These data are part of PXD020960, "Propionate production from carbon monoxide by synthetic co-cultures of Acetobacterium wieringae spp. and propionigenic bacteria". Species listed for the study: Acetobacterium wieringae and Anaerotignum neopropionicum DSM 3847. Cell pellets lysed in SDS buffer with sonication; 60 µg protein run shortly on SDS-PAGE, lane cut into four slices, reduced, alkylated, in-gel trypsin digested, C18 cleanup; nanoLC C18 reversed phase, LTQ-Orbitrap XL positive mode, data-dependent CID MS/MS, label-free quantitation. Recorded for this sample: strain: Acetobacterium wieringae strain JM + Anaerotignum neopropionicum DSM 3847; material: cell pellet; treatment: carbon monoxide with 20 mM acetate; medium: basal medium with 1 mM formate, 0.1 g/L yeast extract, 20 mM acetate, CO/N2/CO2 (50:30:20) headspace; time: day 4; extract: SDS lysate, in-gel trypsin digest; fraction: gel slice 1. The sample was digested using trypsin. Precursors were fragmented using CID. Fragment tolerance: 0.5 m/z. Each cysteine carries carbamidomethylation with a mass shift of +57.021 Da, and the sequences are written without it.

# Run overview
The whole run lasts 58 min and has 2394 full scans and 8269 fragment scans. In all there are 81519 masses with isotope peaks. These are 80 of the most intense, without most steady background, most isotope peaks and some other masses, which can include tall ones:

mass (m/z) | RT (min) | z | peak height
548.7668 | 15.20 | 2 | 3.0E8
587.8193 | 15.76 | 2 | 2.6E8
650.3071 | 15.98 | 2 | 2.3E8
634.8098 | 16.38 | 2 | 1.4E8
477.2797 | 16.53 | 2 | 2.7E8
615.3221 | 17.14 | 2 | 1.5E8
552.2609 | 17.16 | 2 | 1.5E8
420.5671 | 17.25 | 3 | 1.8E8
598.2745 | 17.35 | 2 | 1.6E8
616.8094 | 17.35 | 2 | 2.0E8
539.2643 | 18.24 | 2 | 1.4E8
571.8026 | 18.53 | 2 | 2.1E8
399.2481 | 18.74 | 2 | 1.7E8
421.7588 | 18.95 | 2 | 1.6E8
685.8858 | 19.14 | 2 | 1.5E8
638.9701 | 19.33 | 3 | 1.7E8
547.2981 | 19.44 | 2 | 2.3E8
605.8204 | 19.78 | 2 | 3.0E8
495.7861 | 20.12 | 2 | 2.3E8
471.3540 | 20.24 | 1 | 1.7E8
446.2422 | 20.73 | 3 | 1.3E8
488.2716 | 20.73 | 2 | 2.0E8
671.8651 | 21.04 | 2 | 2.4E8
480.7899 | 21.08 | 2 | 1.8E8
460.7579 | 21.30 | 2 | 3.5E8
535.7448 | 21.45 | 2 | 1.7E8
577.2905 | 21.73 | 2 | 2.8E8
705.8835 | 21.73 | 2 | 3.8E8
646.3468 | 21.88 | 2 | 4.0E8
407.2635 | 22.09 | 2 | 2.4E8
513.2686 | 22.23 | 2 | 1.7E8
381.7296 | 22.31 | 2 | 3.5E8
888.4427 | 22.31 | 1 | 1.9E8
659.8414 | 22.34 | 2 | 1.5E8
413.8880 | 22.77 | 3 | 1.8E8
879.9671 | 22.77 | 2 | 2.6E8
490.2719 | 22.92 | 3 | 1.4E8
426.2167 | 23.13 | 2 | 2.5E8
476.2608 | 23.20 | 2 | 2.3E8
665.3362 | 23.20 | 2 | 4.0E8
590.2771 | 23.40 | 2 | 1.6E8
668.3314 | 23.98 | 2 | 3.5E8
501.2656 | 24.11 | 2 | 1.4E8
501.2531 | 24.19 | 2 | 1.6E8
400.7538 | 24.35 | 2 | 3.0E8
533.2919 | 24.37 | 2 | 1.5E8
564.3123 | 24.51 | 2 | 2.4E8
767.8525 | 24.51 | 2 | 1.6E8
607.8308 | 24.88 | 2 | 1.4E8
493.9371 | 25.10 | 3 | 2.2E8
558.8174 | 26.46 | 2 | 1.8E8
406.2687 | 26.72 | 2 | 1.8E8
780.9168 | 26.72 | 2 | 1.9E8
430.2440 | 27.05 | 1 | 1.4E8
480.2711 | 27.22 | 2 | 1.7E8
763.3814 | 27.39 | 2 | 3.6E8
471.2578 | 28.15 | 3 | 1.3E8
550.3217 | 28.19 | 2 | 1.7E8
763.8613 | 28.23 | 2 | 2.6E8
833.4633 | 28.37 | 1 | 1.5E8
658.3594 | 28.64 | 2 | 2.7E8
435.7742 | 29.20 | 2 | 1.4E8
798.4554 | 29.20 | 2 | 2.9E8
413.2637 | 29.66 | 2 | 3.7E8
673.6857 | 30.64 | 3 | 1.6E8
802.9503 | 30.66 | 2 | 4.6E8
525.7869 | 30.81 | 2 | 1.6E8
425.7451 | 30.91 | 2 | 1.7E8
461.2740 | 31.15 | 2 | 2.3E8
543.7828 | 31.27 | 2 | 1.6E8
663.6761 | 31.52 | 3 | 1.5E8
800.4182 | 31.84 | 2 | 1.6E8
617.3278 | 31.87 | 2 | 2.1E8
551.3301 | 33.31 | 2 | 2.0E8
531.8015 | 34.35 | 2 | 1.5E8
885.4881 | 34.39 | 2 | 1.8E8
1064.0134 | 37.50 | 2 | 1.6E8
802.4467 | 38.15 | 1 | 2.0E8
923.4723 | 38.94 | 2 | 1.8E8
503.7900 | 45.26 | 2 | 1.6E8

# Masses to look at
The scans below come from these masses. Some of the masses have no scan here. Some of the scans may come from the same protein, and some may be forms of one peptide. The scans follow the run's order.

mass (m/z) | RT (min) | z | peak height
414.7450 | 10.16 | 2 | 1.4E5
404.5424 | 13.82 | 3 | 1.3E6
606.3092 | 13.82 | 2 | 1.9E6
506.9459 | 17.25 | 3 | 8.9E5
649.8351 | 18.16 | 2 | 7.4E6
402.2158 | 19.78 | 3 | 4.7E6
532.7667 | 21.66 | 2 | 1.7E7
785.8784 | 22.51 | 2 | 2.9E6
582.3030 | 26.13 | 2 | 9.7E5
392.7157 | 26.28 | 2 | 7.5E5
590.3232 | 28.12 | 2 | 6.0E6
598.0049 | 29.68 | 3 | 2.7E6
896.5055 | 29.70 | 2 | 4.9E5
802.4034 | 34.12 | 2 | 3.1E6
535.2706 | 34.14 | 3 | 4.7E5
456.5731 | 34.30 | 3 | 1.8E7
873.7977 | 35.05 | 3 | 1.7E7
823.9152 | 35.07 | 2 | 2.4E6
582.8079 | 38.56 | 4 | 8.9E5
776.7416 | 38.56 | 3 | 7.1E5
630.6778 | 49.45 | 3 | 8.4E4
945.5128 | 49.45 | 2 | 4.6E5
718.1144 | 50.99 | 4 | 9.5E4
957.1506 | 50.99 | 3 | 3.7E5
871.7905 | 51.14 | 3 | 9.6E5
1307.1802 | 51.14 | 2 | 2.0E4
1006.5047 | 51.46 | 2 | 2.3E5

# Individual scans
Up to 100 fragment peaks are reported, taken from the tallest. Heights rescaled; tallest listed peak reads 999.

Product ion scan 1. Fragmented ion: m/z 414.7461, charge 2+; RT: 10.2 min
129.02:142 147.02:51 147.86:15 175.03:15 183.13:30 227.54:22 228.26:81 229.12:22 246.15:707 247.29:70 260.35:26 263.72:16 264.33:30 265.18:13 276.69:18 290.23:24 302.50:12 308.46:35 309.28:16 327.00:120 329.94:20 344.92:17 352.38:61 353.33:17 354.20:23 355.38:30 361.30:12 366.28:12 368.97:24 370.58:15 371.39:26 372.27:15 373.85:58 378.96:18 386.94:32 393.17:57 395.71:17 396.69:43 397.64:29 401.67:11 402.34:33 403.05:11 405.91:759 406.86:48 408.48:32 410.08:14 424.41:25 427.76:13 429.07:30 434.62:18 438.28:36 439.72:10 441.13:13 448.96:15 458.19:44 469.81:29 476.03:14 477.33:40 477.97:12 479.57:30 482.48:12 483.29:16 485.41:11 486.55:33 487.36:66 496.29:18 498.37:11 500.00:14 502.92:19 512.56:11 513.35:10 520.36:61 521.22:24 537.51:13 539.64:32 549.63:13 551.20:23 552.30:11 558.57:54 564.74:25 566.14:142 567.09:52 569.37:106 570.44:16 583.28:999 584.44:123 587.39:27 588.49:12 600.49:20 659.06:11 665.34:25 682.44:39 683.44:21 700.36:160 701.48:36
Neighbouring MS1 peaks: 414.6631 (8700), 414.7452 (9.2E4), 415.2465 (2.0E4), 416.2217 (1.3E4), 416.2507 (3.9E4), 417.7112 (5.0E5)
Candidates, best first: {"KIEPDVK": "50%", "KLEPDVK": "50%"}
I/L variants: identical fragment masses.
Ions assigned, assuming the first:
ion	m/z
b5	583.28
precursor-H2O^2	405.91
y2	246.15
y6	700.36
y1-H2O	129.02
b5-NH3	566.14
b5 isotope	584.44
y2-H2O	228.26
b5-NH3 isotope	567.09
y1	147.02
y4	458.19
y6 isotope	701.48
b6-NH3	665.34
b3-NH3	354.20

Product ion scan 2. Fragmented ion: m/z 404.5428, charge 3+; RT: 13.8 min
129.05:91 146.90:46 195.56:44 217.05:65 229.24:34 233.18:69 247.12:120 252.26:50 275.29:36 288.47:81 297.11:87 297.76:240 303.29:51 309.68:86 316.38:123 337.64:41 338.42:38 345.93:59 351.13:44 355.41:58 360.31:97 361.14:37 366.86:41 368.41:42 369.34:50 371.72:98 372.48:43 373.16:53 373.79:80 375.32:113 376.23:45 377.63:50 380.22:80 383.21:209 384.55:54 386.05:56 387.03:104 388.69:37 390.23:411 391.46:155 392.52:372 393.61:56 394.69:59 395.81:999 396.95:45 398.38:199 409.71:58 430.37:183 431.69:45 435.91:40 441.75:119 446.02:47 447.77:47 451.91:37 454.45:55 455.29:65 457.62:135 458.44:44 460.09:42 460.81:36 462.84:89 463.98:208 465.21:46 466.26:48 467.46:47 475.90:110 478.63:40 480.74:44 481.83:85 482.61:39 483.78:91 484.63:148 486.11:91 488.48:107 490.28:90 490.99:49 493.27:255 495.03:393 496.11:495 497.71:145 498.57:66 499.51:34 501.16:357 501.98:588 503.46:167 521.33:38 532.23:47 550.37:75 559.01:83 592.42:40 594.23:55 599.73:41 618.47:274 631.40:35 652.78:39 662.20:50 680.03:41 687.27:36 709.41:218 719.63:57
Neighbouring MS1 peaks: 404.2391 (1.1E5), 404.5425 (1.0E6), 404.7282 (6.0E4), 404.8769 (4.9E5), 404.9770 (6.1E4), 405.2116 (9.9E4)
Candidates, best first: {"HQNITDISQR": "98%"}
Ions assigned:
ion	m/z
y3	390.23
y5	618.47
b4	493.27
b5^2	297.76
b6	709.41
y4	503.46
y6^2	360.31
y5^2	309.68
b3	380.22
y2	303.29

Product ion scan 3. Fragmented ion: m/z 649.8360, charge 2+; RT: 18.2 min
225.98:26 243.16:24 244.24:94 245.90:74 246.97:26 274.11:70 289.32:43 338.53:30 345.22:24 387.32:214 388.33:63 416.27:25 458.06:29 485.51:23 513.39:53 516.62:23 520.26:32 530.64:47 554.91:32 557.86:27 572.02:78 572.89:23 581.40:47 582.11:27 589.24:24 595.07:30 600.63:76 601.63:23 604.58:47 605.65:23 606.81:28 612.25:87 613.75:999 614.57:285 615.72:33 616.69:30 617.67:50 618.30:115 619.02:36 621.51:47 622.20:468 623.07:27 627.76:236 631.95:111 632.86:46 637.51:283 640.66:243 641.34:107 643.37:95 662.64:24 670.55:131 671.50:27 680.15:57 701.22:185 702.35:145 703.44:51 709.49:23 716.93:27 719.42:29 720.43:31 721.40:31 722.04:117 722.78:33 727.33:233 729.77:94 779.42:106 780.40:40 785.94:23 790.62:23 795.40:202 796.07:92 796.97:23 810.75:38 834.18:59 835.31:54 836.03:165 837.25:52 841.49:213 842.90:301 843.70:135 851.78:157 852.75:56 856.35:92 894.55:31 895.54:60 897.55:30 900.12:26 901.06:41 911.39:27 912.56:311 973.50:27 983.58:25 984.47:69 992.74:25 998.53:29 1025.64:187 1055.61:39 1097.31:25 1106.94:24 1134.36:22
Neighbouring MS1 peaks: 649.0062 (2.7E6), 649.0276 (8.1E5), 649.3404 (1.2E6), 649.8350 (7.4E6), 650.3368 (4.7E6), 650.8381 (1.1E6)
Candidates, best first: {"CLIANGPGQVNR": "99%"}
Ions assigned:
ion	m/z
y9	912.56
y7	727.33
b3	387.32
y8	841.49
y10	1025.64
y6	670.55
b2	274.11
y3	388.33
y9-NH3	895.54
y2	289.32
y6 isotope	671.50

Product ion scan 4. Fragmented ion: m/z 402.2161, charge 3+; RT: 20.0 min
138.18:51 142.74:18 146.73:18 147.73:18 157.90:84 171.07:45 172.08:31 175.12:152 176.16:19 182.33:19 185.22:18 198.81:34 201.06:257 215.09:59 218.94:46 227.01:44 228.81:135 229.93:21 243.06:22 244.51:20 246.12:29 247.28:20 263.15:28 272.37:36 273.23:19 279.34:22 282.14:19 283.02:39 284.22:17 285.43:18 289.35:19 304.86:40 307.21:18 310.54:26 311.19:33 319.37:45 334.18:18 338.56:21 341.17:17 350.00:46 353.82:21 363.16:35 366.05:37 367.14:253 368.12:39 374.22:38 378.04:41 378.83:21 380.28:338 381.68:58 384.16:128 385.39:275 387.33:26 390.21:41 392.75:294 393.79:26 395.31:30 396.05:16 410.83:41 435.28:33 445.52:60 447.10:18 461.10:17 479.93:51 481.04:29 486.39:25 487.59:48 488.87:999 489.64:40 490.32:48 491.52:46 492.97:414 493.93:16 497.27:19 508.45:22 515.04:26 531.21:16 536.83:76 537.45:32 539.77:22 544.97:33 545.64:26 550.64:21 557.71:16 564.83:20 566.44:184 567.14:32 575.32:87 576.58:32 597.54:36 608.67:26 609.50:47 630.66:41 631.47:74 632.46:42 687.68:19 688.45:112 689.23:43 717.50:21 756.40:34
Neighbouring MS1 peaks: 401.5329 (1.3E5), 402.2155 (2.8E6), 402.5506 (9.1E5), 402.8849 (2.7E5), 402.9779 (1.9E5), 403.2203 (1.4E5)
Candidates, best first: {"DIRPDYANLK": "95%"}
Ions assigned:
ion	m/z
y8^2	488.87
b6^2	380.28
b3	385.39
a2	201.06
y4	445.52
b5	597.54

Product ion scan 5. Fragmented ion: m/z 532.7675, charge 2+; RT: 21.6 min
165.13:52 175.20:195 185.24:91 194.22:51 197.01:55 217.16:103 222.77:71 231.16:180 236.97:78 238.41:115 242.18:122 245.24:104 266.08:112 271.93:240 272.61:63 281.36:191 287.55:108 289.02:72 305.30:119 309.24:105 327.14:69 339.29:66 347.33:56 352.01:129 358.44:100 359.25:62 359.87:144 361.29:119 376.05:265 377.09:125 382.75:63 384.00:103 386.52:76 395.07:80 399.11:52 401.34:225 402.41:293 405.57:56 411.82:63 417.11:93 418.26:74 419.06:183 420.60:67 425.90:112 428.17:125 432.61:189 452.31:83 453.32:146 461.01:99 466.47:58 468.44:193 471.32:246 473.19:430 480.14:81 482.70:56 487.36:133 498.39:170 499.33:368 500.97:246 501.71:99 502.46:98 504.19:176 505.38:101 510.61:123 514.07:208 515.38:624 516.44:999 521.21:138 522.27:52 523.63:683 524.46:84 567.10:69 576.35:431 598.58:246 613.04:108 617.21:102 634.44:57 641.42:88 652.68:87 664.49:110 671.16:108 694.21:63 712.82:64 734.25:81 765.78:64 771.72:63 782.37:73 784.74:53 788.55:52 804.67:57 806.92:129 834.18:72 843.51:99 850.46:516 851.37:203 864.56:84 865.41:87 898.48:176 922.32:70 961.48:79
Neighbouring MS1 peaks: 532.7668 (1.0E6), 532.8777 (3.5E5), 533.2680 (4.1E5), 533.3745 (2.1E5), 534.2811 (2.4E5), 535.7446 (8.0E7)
Candidates, best first: none found

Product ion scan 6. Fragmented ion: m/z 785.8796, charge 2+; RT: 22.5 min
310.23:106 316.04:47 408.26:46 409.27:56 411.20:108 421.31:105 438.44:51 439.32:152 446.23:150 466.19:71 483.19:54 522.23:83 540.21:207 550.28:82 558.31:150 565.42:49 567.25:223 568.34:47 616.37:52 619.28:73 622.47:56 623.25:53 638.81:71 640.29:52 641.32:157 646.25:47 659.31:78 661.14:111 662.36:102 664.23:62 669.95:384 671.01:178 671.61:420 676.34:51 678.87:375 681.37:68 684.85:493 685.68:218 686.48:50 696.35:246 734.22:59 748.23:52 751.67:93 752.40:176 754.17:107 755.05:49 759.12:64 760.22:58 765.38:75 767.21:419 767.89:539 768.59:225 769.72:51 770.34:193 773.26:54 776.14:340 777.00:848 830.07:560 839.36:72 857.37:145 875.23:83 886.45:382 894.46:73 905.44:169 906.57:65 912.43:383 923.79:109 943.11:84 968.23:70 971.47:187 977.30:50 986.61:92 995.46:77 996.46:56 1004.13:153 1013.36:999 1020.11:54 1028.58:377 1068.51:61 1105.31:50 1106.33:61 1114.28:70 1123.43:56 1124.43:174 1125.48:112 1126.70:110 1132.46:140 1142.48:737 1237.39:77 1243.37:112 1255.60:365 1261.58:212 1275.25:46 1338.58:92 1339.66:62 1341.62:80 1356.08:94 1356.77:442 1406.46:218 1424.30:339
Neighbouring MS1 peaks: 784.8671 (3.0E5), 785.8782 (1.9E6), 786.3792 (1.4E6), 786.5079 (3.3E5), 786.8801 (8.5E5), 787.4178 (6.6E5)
Candidates, best first: {"TLTLETESEQEYK": "99%"}
Ions assigned:
ion	m/z
y8	1013.36
precursor-H2O^2	777.00
y9	1142.48
y11	1356.77
y7	912.43
y11^2	678.87
y10	1255.60
y5	696.35
y4	567.25
b11	1261.58
b5-H2O	540.21
b7-H2O	770.34
y9-H2O	1124.43
b6-H2O	641.32
y3	439.32
b5	558.31
b8-H2O	857.37
b10	1132.46
b4-H2O	411.20
y2	310.23
y11-H2O	1338.58
y4-NH3	550.28
b6	659.31
y8-H2O	995.46
y6-H2O	765.38
y7-H2O	894.46
y4 isotope	568.34
b3	316.04

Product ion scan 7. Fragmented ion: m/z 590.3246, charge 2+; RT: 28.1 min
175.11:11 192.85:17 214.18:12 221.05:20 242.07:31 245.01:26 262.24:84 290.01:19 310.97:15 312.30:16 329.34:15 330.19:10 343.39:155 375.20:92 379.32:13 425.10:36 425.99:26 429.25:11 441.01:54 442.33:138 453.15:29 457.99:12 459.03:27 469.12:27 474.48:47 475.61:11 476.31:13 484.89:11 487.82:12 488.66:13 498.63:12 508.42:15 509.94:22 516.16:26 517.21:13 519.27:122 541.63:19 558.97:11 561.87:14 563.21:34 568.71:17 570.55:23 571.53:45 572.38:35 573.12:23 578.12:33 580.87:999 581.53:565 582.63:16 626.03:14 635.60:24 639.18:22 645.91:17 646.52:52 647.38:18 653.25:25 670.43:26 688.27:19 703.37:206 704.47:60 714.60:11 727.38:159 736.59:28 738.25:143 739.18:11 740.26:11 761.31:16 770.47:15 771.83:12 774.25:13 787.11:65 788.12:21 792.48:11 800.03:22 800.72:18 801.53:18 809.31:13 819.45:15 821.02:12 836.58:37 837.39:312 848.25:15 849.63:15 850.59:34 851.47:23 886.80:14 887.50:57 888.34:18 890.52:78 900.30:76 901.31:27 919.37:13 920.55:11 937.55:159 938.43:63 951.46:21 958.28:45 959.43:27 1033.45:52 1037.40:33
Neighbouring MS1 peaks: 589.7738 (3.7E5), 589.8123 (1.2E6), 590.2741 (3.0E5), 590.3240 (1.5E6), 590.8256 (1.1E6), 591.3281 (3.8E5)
Candidates, best first: {"AAFYGEVVPVK": "99%"}
Ions assigned:
ion	m/z
precursor-H2O^2	580.87
b8	837.39
y7	727.38
y3	343.39
b7	738.25
y4	442.33
y9^2	519.27
a3	262.24
y8	890.52
b10	1033.45
a4	425.10
b4	453.15
y6	670.43
b6	639.18
b7 isotope	739.18

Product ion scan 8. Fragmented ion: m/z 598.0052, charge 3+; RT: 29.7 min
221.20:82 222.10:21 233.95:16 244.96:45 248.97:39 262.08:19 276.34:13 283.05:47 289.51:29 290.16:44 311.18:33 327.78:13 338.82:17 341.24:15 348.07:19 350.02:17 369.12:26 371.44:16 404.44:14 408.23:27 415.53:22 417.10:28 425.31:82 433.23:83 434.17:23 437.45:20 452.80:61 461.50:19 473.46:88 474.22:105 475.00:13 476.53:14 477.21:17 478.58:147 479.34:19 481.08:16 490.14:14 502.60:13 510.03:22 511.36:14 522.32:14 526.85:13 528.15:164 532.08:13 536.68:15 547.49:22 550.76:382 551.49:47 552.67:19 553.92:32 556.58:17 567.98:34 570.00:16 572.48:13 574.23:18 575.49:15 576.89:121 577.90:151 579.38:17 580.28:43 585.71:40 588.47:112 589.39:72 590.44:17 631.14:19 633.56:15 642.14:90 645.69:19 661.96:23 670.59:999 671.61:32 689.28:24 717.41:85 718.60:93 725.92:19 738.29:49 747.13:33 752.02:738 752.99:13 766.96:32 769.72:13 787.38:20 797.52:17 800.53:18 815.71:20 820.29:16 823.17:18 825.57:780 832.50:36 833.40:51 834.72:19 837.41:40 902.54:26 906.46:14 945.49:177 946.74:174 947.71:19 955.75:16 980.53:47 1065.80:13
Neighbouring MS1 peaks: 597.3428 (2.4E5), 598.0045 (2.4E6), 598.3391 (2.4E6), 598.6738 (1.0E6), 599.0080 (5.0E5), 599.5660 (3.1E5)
Against scan 7, the neutral mass is about 612.36 Da heavier. The peaks in common include scan 7's b7 and b8. Moved by the same mass, divided by the ion's charge: that scan's y9^2 to 825.57 (y16^2 here).
Candidates, best first: {"AAFYGEVVPVKGALTAAK": "99%"}
Ions assigned:
ion	m/z
y14^2	670.59
y16^2	825.57
y15^2	752.02
y16^3	550.76
y11^2	528.15
y10^2	478.58
y13^2	642.14
a4	425.31
b7	738.29
b3	290.16
b8	837.41

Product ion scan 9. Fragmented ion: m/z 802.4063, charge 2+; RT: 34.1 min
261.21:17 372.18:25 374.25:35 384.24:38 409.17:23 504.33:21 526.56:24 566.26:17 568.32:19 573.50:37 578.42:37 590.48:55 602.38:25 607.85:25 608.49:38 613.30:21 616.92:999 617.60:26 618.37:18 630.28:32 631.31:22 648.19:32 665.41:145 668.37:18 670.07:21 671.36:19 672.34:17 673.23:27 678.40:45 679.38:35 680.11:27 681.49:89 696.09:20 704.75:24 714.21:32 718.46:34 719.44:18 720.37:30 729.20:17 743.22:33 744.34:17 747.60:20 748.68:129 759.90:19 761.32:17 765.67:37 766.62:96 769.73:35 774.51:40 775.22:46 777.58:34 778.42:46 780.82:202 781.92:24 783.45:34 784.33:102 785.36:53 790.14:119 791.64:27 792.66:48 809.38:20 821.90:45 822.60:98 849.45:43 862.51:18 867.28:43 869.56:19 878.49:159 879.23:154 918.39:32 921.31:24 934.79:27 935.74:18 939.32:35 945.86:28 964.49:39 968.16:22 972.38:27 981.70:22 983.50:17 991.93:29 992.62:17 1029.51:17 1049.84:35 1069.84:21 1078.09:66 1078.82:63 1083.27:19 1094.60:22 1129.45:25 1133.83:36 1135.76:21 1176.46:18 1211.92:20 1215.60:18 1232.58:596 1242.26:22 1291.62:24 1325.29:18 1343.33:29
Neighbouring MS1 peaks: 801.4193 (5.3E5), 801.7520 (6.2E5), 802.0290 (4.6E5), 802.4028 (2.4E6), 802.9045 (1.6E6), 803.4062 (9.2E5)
Candidates, best first: {"ELEPGNDALSGFINK": "99%"}
Ions assigned:
ion	m/z
y12^2	616.92
y12	1232.58
y6	665.41
y13^2	681.49
y7	778.42
y8	849.45
y9	964.49
y5	578.42
y3	374.25
b3	372.18
b9-H2O	921.31
y4-NH3	504.33
b8-NH3	809.38

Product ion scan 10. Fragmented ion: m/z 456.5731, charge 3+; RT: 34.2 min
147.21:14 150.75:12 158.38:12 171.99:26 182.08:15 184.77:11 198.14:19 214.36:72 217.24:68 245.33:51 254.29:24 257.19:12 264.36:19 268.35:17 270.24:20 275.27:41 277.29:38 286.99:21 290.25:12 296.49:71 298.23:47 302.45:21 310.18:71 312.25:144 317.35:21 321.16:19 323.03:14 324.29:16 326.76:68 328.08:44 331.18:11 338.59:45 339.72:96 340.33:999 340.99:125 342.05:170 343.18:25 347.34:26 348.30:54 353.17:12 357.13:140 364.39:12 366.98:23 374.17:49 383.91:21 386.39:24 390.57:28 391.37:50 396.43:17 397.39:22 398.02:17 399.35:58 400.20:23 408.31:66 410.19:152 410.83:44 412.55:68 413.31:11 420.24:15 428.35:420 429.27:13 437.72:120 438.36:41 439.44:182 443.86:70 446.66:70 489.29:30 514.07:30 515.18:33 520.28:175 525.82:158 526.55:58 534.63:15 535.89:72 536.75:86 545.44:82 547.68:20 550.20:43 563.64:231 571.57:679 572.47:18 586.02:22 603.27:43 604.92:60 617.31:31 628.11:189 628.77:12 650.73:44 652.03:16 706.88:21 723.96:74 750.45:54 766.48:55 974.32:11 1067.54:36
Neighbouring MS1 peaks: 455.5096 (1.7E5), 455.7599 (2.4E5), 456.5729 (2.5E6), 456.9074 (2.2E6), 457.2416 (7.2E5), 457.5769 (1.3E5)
Candidates, best first: not identified

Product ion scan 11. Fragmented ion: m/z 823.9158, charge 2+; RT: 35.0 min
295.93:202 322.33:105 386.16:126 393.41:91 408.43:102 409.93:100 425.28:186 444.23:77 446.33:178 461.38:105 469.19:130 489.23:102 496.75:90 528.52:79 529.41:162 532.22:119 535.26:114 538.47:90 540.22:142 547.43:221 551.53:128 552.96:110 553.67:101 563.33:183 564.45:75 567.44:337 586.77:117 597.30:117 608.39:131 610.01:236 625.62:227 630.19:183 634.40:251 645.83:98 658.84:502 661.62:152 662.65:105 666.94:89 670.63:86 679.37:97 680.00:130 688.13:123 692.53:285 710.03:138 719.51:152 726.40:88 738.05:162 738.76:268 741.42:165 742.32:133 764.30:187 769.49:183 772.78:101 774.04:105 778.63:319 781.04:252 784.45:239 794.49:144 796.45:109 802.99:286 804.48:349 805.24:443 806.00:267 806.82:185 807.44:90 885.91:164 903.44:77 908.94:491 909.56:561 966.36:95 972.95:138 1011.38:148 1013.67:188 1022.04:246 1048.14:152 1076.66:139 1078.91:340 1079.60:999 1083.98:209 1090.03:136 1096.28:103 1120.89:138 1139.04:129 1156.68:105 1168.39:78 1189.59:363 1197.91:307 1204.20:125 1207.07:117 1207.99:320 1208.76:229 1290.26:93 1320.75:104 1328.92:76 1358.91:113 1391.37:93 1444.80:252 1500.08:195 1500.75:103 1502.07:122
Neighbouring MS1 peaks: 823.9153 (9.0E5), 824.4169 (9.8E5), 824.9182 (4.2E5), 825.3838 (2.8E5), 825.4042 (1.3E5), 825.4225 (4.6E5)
Candidates, best first: {"VLILEGLDCANCAAK": "99%"}
Ions assigned:
ion	m/z
y10	1079.60
y8	909.56
b7	738.76
y6	634.40
b6	625.62
b9	1013.67
y5	563.33
y12^2	661.62
y7	794.49
b12	1358.91
b14	1500.75
y5 isotope	564.45

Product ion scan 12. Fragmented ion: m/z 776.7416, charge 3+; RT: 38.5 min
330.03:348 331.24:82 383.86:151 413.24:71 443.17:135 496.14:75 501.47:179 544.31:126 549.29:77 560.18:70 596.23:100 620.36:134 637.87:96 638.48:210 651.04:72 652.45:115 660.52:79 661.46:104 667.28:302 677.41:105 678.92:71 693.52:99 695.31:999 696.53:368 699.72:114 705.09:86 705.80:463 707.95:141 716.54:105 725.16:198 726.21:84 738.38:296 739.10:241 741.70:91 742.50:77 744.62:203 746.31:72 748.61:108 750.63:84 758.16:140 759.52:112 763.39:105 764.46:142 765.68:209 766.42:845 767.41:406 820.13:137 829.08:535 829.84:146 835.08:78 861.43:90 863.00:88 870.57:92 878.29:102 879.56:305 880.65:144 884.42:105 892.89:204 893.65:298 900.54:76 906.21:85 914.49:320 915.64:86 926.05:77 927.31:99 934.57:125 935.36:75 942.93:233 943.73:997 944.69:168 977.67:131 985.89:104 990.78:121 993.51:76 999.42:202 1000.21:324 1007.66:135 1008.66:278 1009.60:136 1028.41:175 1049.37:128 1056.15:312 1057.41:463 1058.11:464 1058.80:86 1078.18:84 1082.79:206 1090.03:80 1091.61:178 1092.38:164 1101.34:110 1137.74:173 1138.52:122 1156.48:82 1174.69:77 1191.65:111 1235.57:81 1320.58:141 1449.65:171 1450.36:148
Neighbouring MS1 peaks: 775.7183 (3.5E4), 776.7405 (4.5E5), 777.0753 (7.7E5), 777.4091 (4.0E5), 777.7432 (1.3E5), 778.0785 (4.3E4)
Candidates, best first: {"DVDITKIENYEEIAGHGILAK": "99%"}
Ions assigned:
ion	m/z
y7	695.31
y17^2	943.73
y8	766.42
y15^2	829.08
y19^3	705.80
y19^2	1057.41
y8 isotope	767.41
b3	330.03
y18^2	1000.21
b8 or b16^2	914.49
b19^2	1056.15
y9	879.56
y18^3	667.28
y10	1008.66
b17^2	942.93
y6	638.48
y16^2	892.89
b18^2	999.42
y5	501.47
b20^2	1091.61
b9	1028.41
y11	1137.74
b12	1449.65
y8^2	383.86
y9 isotope	880.65
b11	1320.58
y13^2	707.95
y10 isotope	1009.60
b4	443.17
y6-H2O	620.36
b5	544.31
b10	1191.65
y7-H2O	677.41
b10^2	596.23
b10-NH3	1174.69
y12^2	651.04
y11-H2O^2	560.18

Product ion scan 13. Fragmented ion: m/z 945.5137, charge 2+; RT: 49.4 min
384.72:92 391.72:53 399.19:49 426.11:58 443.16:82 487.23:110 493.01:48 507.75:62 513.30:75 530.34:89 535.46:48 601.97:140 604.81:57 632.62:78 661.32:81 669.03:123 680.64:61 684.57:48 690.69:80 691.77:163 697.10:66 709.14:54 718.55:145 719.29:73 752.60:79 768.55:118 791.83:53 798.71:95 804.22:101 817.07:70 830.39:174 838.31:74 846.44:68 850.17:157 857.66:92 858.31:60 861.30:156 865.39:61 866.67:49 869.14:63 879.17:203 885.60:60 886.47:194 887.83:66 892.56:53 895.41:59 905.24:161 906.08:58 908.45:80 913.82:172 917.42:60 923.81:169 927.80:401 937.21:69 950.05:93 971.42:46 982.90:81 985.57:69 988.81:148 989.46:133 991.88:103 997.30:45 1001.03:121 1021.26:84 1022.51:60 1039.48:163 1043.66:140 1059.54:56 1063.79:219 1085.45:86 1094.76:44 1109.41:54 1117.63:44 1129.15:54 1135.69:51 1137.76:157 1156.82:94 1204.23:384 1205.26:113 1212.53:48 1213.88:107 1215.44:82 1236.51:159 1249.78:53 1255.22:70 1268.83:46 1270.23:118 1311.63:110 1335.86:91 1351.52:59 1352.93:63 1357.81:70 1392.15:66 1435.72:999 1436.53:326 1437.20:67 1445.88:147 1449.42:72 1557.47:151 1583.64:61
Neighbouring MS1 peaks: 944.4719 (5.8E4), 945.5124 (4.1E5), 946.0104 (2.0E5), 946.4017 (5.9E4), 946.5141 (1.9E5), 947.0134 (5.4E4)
Candidates, best first: {"DTSLLSVIGVTELTQTGR": "90%"}
Ions assigned:
ion	m/z
b9	886.47
y8	905.24
b15	1557.47
y7	804.22
b5	530.34
y4-H2O	443.16
b12	1215.44
b10	985.57
y17^2	887.83
y8 isotope	906.08
b4-H2O	399.19

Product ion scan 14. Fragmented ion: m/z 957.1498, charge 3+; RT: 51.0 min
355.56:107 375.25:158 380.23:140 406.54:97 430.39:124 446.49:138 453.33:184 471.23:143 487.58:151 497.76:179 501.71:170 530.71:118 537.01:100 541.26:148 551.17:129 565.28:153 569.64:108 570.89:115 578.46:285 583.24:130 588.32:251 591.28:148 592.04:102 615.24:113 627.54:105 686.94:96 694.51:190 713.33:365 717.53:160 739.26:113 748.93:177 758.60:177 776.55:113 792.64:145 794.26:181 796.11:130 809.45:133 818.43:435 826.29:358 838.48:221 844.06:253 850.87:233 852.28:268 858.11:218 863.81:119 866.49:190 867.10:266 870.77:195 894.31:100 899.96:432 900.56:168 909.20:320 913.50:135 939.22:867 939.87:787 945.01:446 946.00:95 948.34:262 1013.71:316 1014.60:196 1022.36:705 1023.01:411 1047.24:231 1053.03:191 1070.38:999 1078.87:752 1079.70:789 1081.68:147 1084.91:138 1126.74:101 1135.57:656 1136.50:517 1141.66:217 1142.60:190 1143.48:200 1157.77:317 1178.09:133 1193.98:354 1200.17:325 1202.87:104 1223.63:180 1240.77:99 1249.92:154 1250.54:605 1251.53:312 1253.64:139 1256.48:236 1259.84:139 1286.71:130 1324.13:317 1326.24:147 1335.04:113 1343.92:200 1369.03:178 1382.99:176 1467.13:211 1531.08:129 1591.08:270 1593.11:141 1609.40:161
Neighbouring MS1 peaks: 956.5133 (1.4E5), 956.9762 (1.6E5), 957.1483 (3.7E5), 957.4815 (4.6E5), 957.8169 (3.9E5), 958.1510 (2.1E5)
Candidates, best first: {"ALNATEIIINNLEDTYHNGQDLELR": "90%"}
Ions assigned:
ion	m/z
b9	939.22
y18^2	1078.87
y17^2	1022.36
y19^2	1135.57
y21^2	1250.54
b7	713.33
b8	826.29
y20^2	1200.17
y15^2	909.20
b5	471.23
b8-NH3	809.45
b6-NH3	583.24

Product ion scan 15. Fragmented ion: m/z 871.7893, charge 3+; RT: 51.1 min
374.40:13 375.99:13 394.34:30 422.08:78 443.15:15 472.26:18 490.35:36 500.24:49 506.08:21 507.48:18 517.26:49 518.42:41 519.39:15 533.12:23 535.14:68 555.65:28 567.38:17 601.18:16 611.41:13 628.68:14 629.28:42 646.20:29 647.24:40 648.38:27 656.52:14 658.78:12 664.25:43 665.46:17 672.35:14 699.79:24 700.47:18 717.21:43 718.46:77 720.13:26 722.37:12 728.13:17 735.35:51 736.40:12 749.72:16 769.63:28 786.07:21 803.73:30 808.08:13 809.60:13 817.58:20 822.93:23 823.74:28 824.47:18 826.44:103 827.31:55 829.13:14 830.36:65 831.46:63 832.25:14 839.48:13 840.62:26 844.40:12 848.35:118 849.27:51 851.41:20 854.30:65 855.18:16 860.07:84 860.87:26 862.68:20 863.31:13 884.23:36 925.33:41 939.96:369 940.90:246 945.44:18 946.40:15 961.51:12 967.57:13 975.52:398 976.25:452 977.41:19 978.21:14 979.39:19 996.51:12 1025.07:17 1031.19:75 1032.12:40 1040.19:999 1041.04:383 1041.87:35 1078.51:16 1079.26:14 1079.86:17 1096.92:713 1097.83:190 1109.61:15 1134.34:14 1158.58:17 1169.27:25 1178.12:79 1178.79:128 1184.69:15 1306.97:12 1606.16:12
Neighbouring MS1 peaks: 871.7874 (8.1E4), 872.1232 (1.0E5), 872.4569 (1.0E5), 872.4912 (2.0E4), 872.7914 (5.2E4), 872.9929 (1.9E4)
Candidates, best first: {"GSNYLEALNNVETVVFDKTGTLTK": "99%"}
Ions assigned:
ion	m/z
y19^2	1040.19
y20^2	1096.92
y18^2	975.52
y17^2	939.96
b8	848.35
y15^2	826.44
y21^2	1178.12
b4	422.08
b5	535.14
b8-H2O	830.36
b8 isotope	849.27
b7	735.35
b5-H2O	517.26
b7-H2O	717.21
b6	664.25
b6-NH3	647.24
y14^2	769.63
y13^2	720.13
b7 isotope	736.40

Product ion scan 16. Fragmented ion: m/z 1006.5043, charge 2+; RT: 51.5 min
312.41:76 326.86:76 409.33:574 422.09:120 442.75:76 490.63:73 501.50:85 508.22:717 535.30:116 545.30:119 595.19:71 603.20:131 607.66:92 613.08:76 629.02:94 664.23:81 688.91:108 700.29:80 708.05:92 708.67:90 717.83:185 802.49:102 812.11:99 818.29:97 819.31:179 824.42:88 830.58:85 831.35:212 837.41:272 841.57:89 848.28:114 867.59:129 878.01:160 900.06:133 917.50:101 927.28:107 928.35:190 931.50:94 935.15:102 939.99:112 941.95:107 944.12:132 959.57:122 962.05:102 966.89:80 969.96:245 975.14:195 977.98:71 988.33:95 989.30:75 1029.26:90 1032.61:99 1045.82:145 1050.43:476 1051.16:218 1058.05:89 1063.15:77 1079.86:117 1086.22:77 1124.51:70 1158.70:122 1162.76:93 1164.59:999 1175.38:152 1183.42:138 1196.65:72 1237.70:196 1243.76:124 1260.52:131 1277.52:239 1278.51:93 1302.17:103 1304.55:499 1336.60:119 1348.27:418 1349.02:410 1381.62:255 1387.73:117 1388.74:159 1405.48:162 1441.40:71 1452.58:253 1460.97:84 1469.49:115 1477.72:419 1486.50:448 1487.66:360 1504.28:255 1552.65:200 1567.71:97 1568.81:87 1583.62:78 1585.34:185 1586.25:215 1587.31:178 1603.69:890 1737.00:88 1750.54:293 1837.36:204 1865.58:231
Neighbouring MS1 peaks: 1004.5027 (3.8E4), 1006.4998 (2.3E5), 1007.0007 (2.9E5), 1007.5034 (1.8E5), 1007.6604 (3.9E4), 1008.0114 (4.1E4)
Compared with scan 15, this peptide measures about 601.35 Da lighter. Shared peaks include scan 15's b4, b5, b6 and b8.
Candidates, best first: {"GSNYLEALNNVETVVFDK": "99%"}
Ions assigned:
ion	m/z
y10	1164.59
b15	1603.69
y4	508.22
y3	409.33
b12	1304.55
y9	1050.43
b14-H2O	1486.50
y13	1477.72
y12	1348.27
b14-H2O isotope	1487.66
y7	837.41
y11	1277.52
b8-NH3	831.35
y7-H2O	819.31
b13	1405.48
b11	1175.38
y11-NH3	1260.52
b4	422.09
b5	535.30
b8	848.28
y11 isotope	1278.51
b6	664.23
y17^2	977.98

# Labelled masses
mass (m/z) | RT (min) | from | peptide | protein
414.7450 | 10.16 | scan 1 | KIEPDVK (I or L uncertain) | cadA
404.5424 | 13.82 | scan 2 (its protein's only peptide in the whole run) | HQNITDISQR | Thiamine pyrophosphate-dependent dehydrogenase E1 component subunit alpha (A0A5D0WQH5) (rests on one peptide)
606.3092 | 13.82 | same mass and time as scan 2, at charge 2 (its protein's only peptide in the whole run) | HQNITDISQR | Thiamine pyrophosphate-dependent dehydrogenase E1 component subunit alpha (A0A5D0WQH5) (rests on one peptide)
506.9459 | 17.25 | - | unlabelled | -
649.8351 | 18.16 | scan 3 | CLIANGPGQVNR | purH
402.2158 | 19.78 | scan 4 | DIRPDYANLK | cadA
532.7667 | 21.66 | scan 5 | unlabelled | -
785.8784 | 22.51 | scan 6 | TLTLETESEQEYK | cadA
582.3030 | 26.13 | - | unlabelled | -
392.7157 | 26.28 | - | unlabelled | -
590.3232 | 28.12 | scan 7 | AAFYGEVVPVK | purH
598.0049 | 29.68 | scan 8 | AAFYGEVVPVKGALTAAK | purH
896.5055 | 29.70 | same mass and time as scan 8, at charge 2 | AAFYGEVVPVKGALTAAK | purH
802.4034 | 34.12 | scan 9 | ELEPGNDALSGFINK | cadA
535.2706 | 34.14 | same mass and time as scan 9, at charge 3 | ELEPGNDALSGFINK | cadA
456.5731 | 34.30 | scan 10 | unlabelled | -
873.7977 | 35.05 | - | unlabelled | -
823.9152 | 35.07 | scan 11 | VLILEGLDCANCAAK | cadA
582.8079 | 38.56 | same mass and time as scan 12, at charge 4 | DVDITKIENYEEIAGHGILAK | cadA
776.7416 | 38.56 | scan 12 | DVDITKIENYEEIAGHGILAK | cadA
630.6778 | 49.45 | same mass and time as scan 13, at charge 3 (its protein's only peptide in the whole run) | DTSLLSVIGVTELTQTGR | Amino acid ABC transporter permease (A0A1F2PFM6) (rests on one peptide)
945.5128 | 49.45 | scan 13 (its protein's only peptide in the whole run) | DTSLLSVIGVTELTQTGR | Amino acid ABC transporter permease (A0A1F2PFM6) (rests on one peptide)
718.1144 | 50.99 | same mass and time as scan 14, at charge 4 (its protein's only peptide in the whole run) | ALNATEIIINNLEDTYHNGQDLELR | Iron-containing alcohol dehydrogenase (A0A5D0WJK2) (rests on one peptide)
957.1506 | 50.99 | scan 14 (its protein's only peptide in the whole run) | ALNATEIIINNLEDTYHNGQDLELR | Iron-containing alcohol dehydrogenase (A0A5D0WJK2) (rests on one peptide)
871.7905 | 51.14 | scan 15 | GSNYLEALNNVETVVFDKTGTLTK | cadA
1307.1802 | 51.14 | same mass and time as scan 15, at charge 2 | GSNYLEALNNVETVVFDKTGTLTK | cadA
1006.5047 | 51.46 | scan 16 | GSNYLEALNNVETVVFDK | cadA

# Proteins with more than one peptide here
- Scans 1, 4, 6, 9, 11, 12, 15 and 16: 8 peptides of Cd(2+)-exporting ATPase (cadA, A0A5D0WM49). These scans cover residues 40-52, 83-97, 143-149, 360-369, 422-436, 548-571 and 616-636 of its 865 residues.
- Scans 3, 7 and 8: 3 peptides of Bifunctional purine biosynthesis protein PurH (purH, A0A5D0WJE7). These scans cover residues 221-238 and 422-433 of its 509 residues.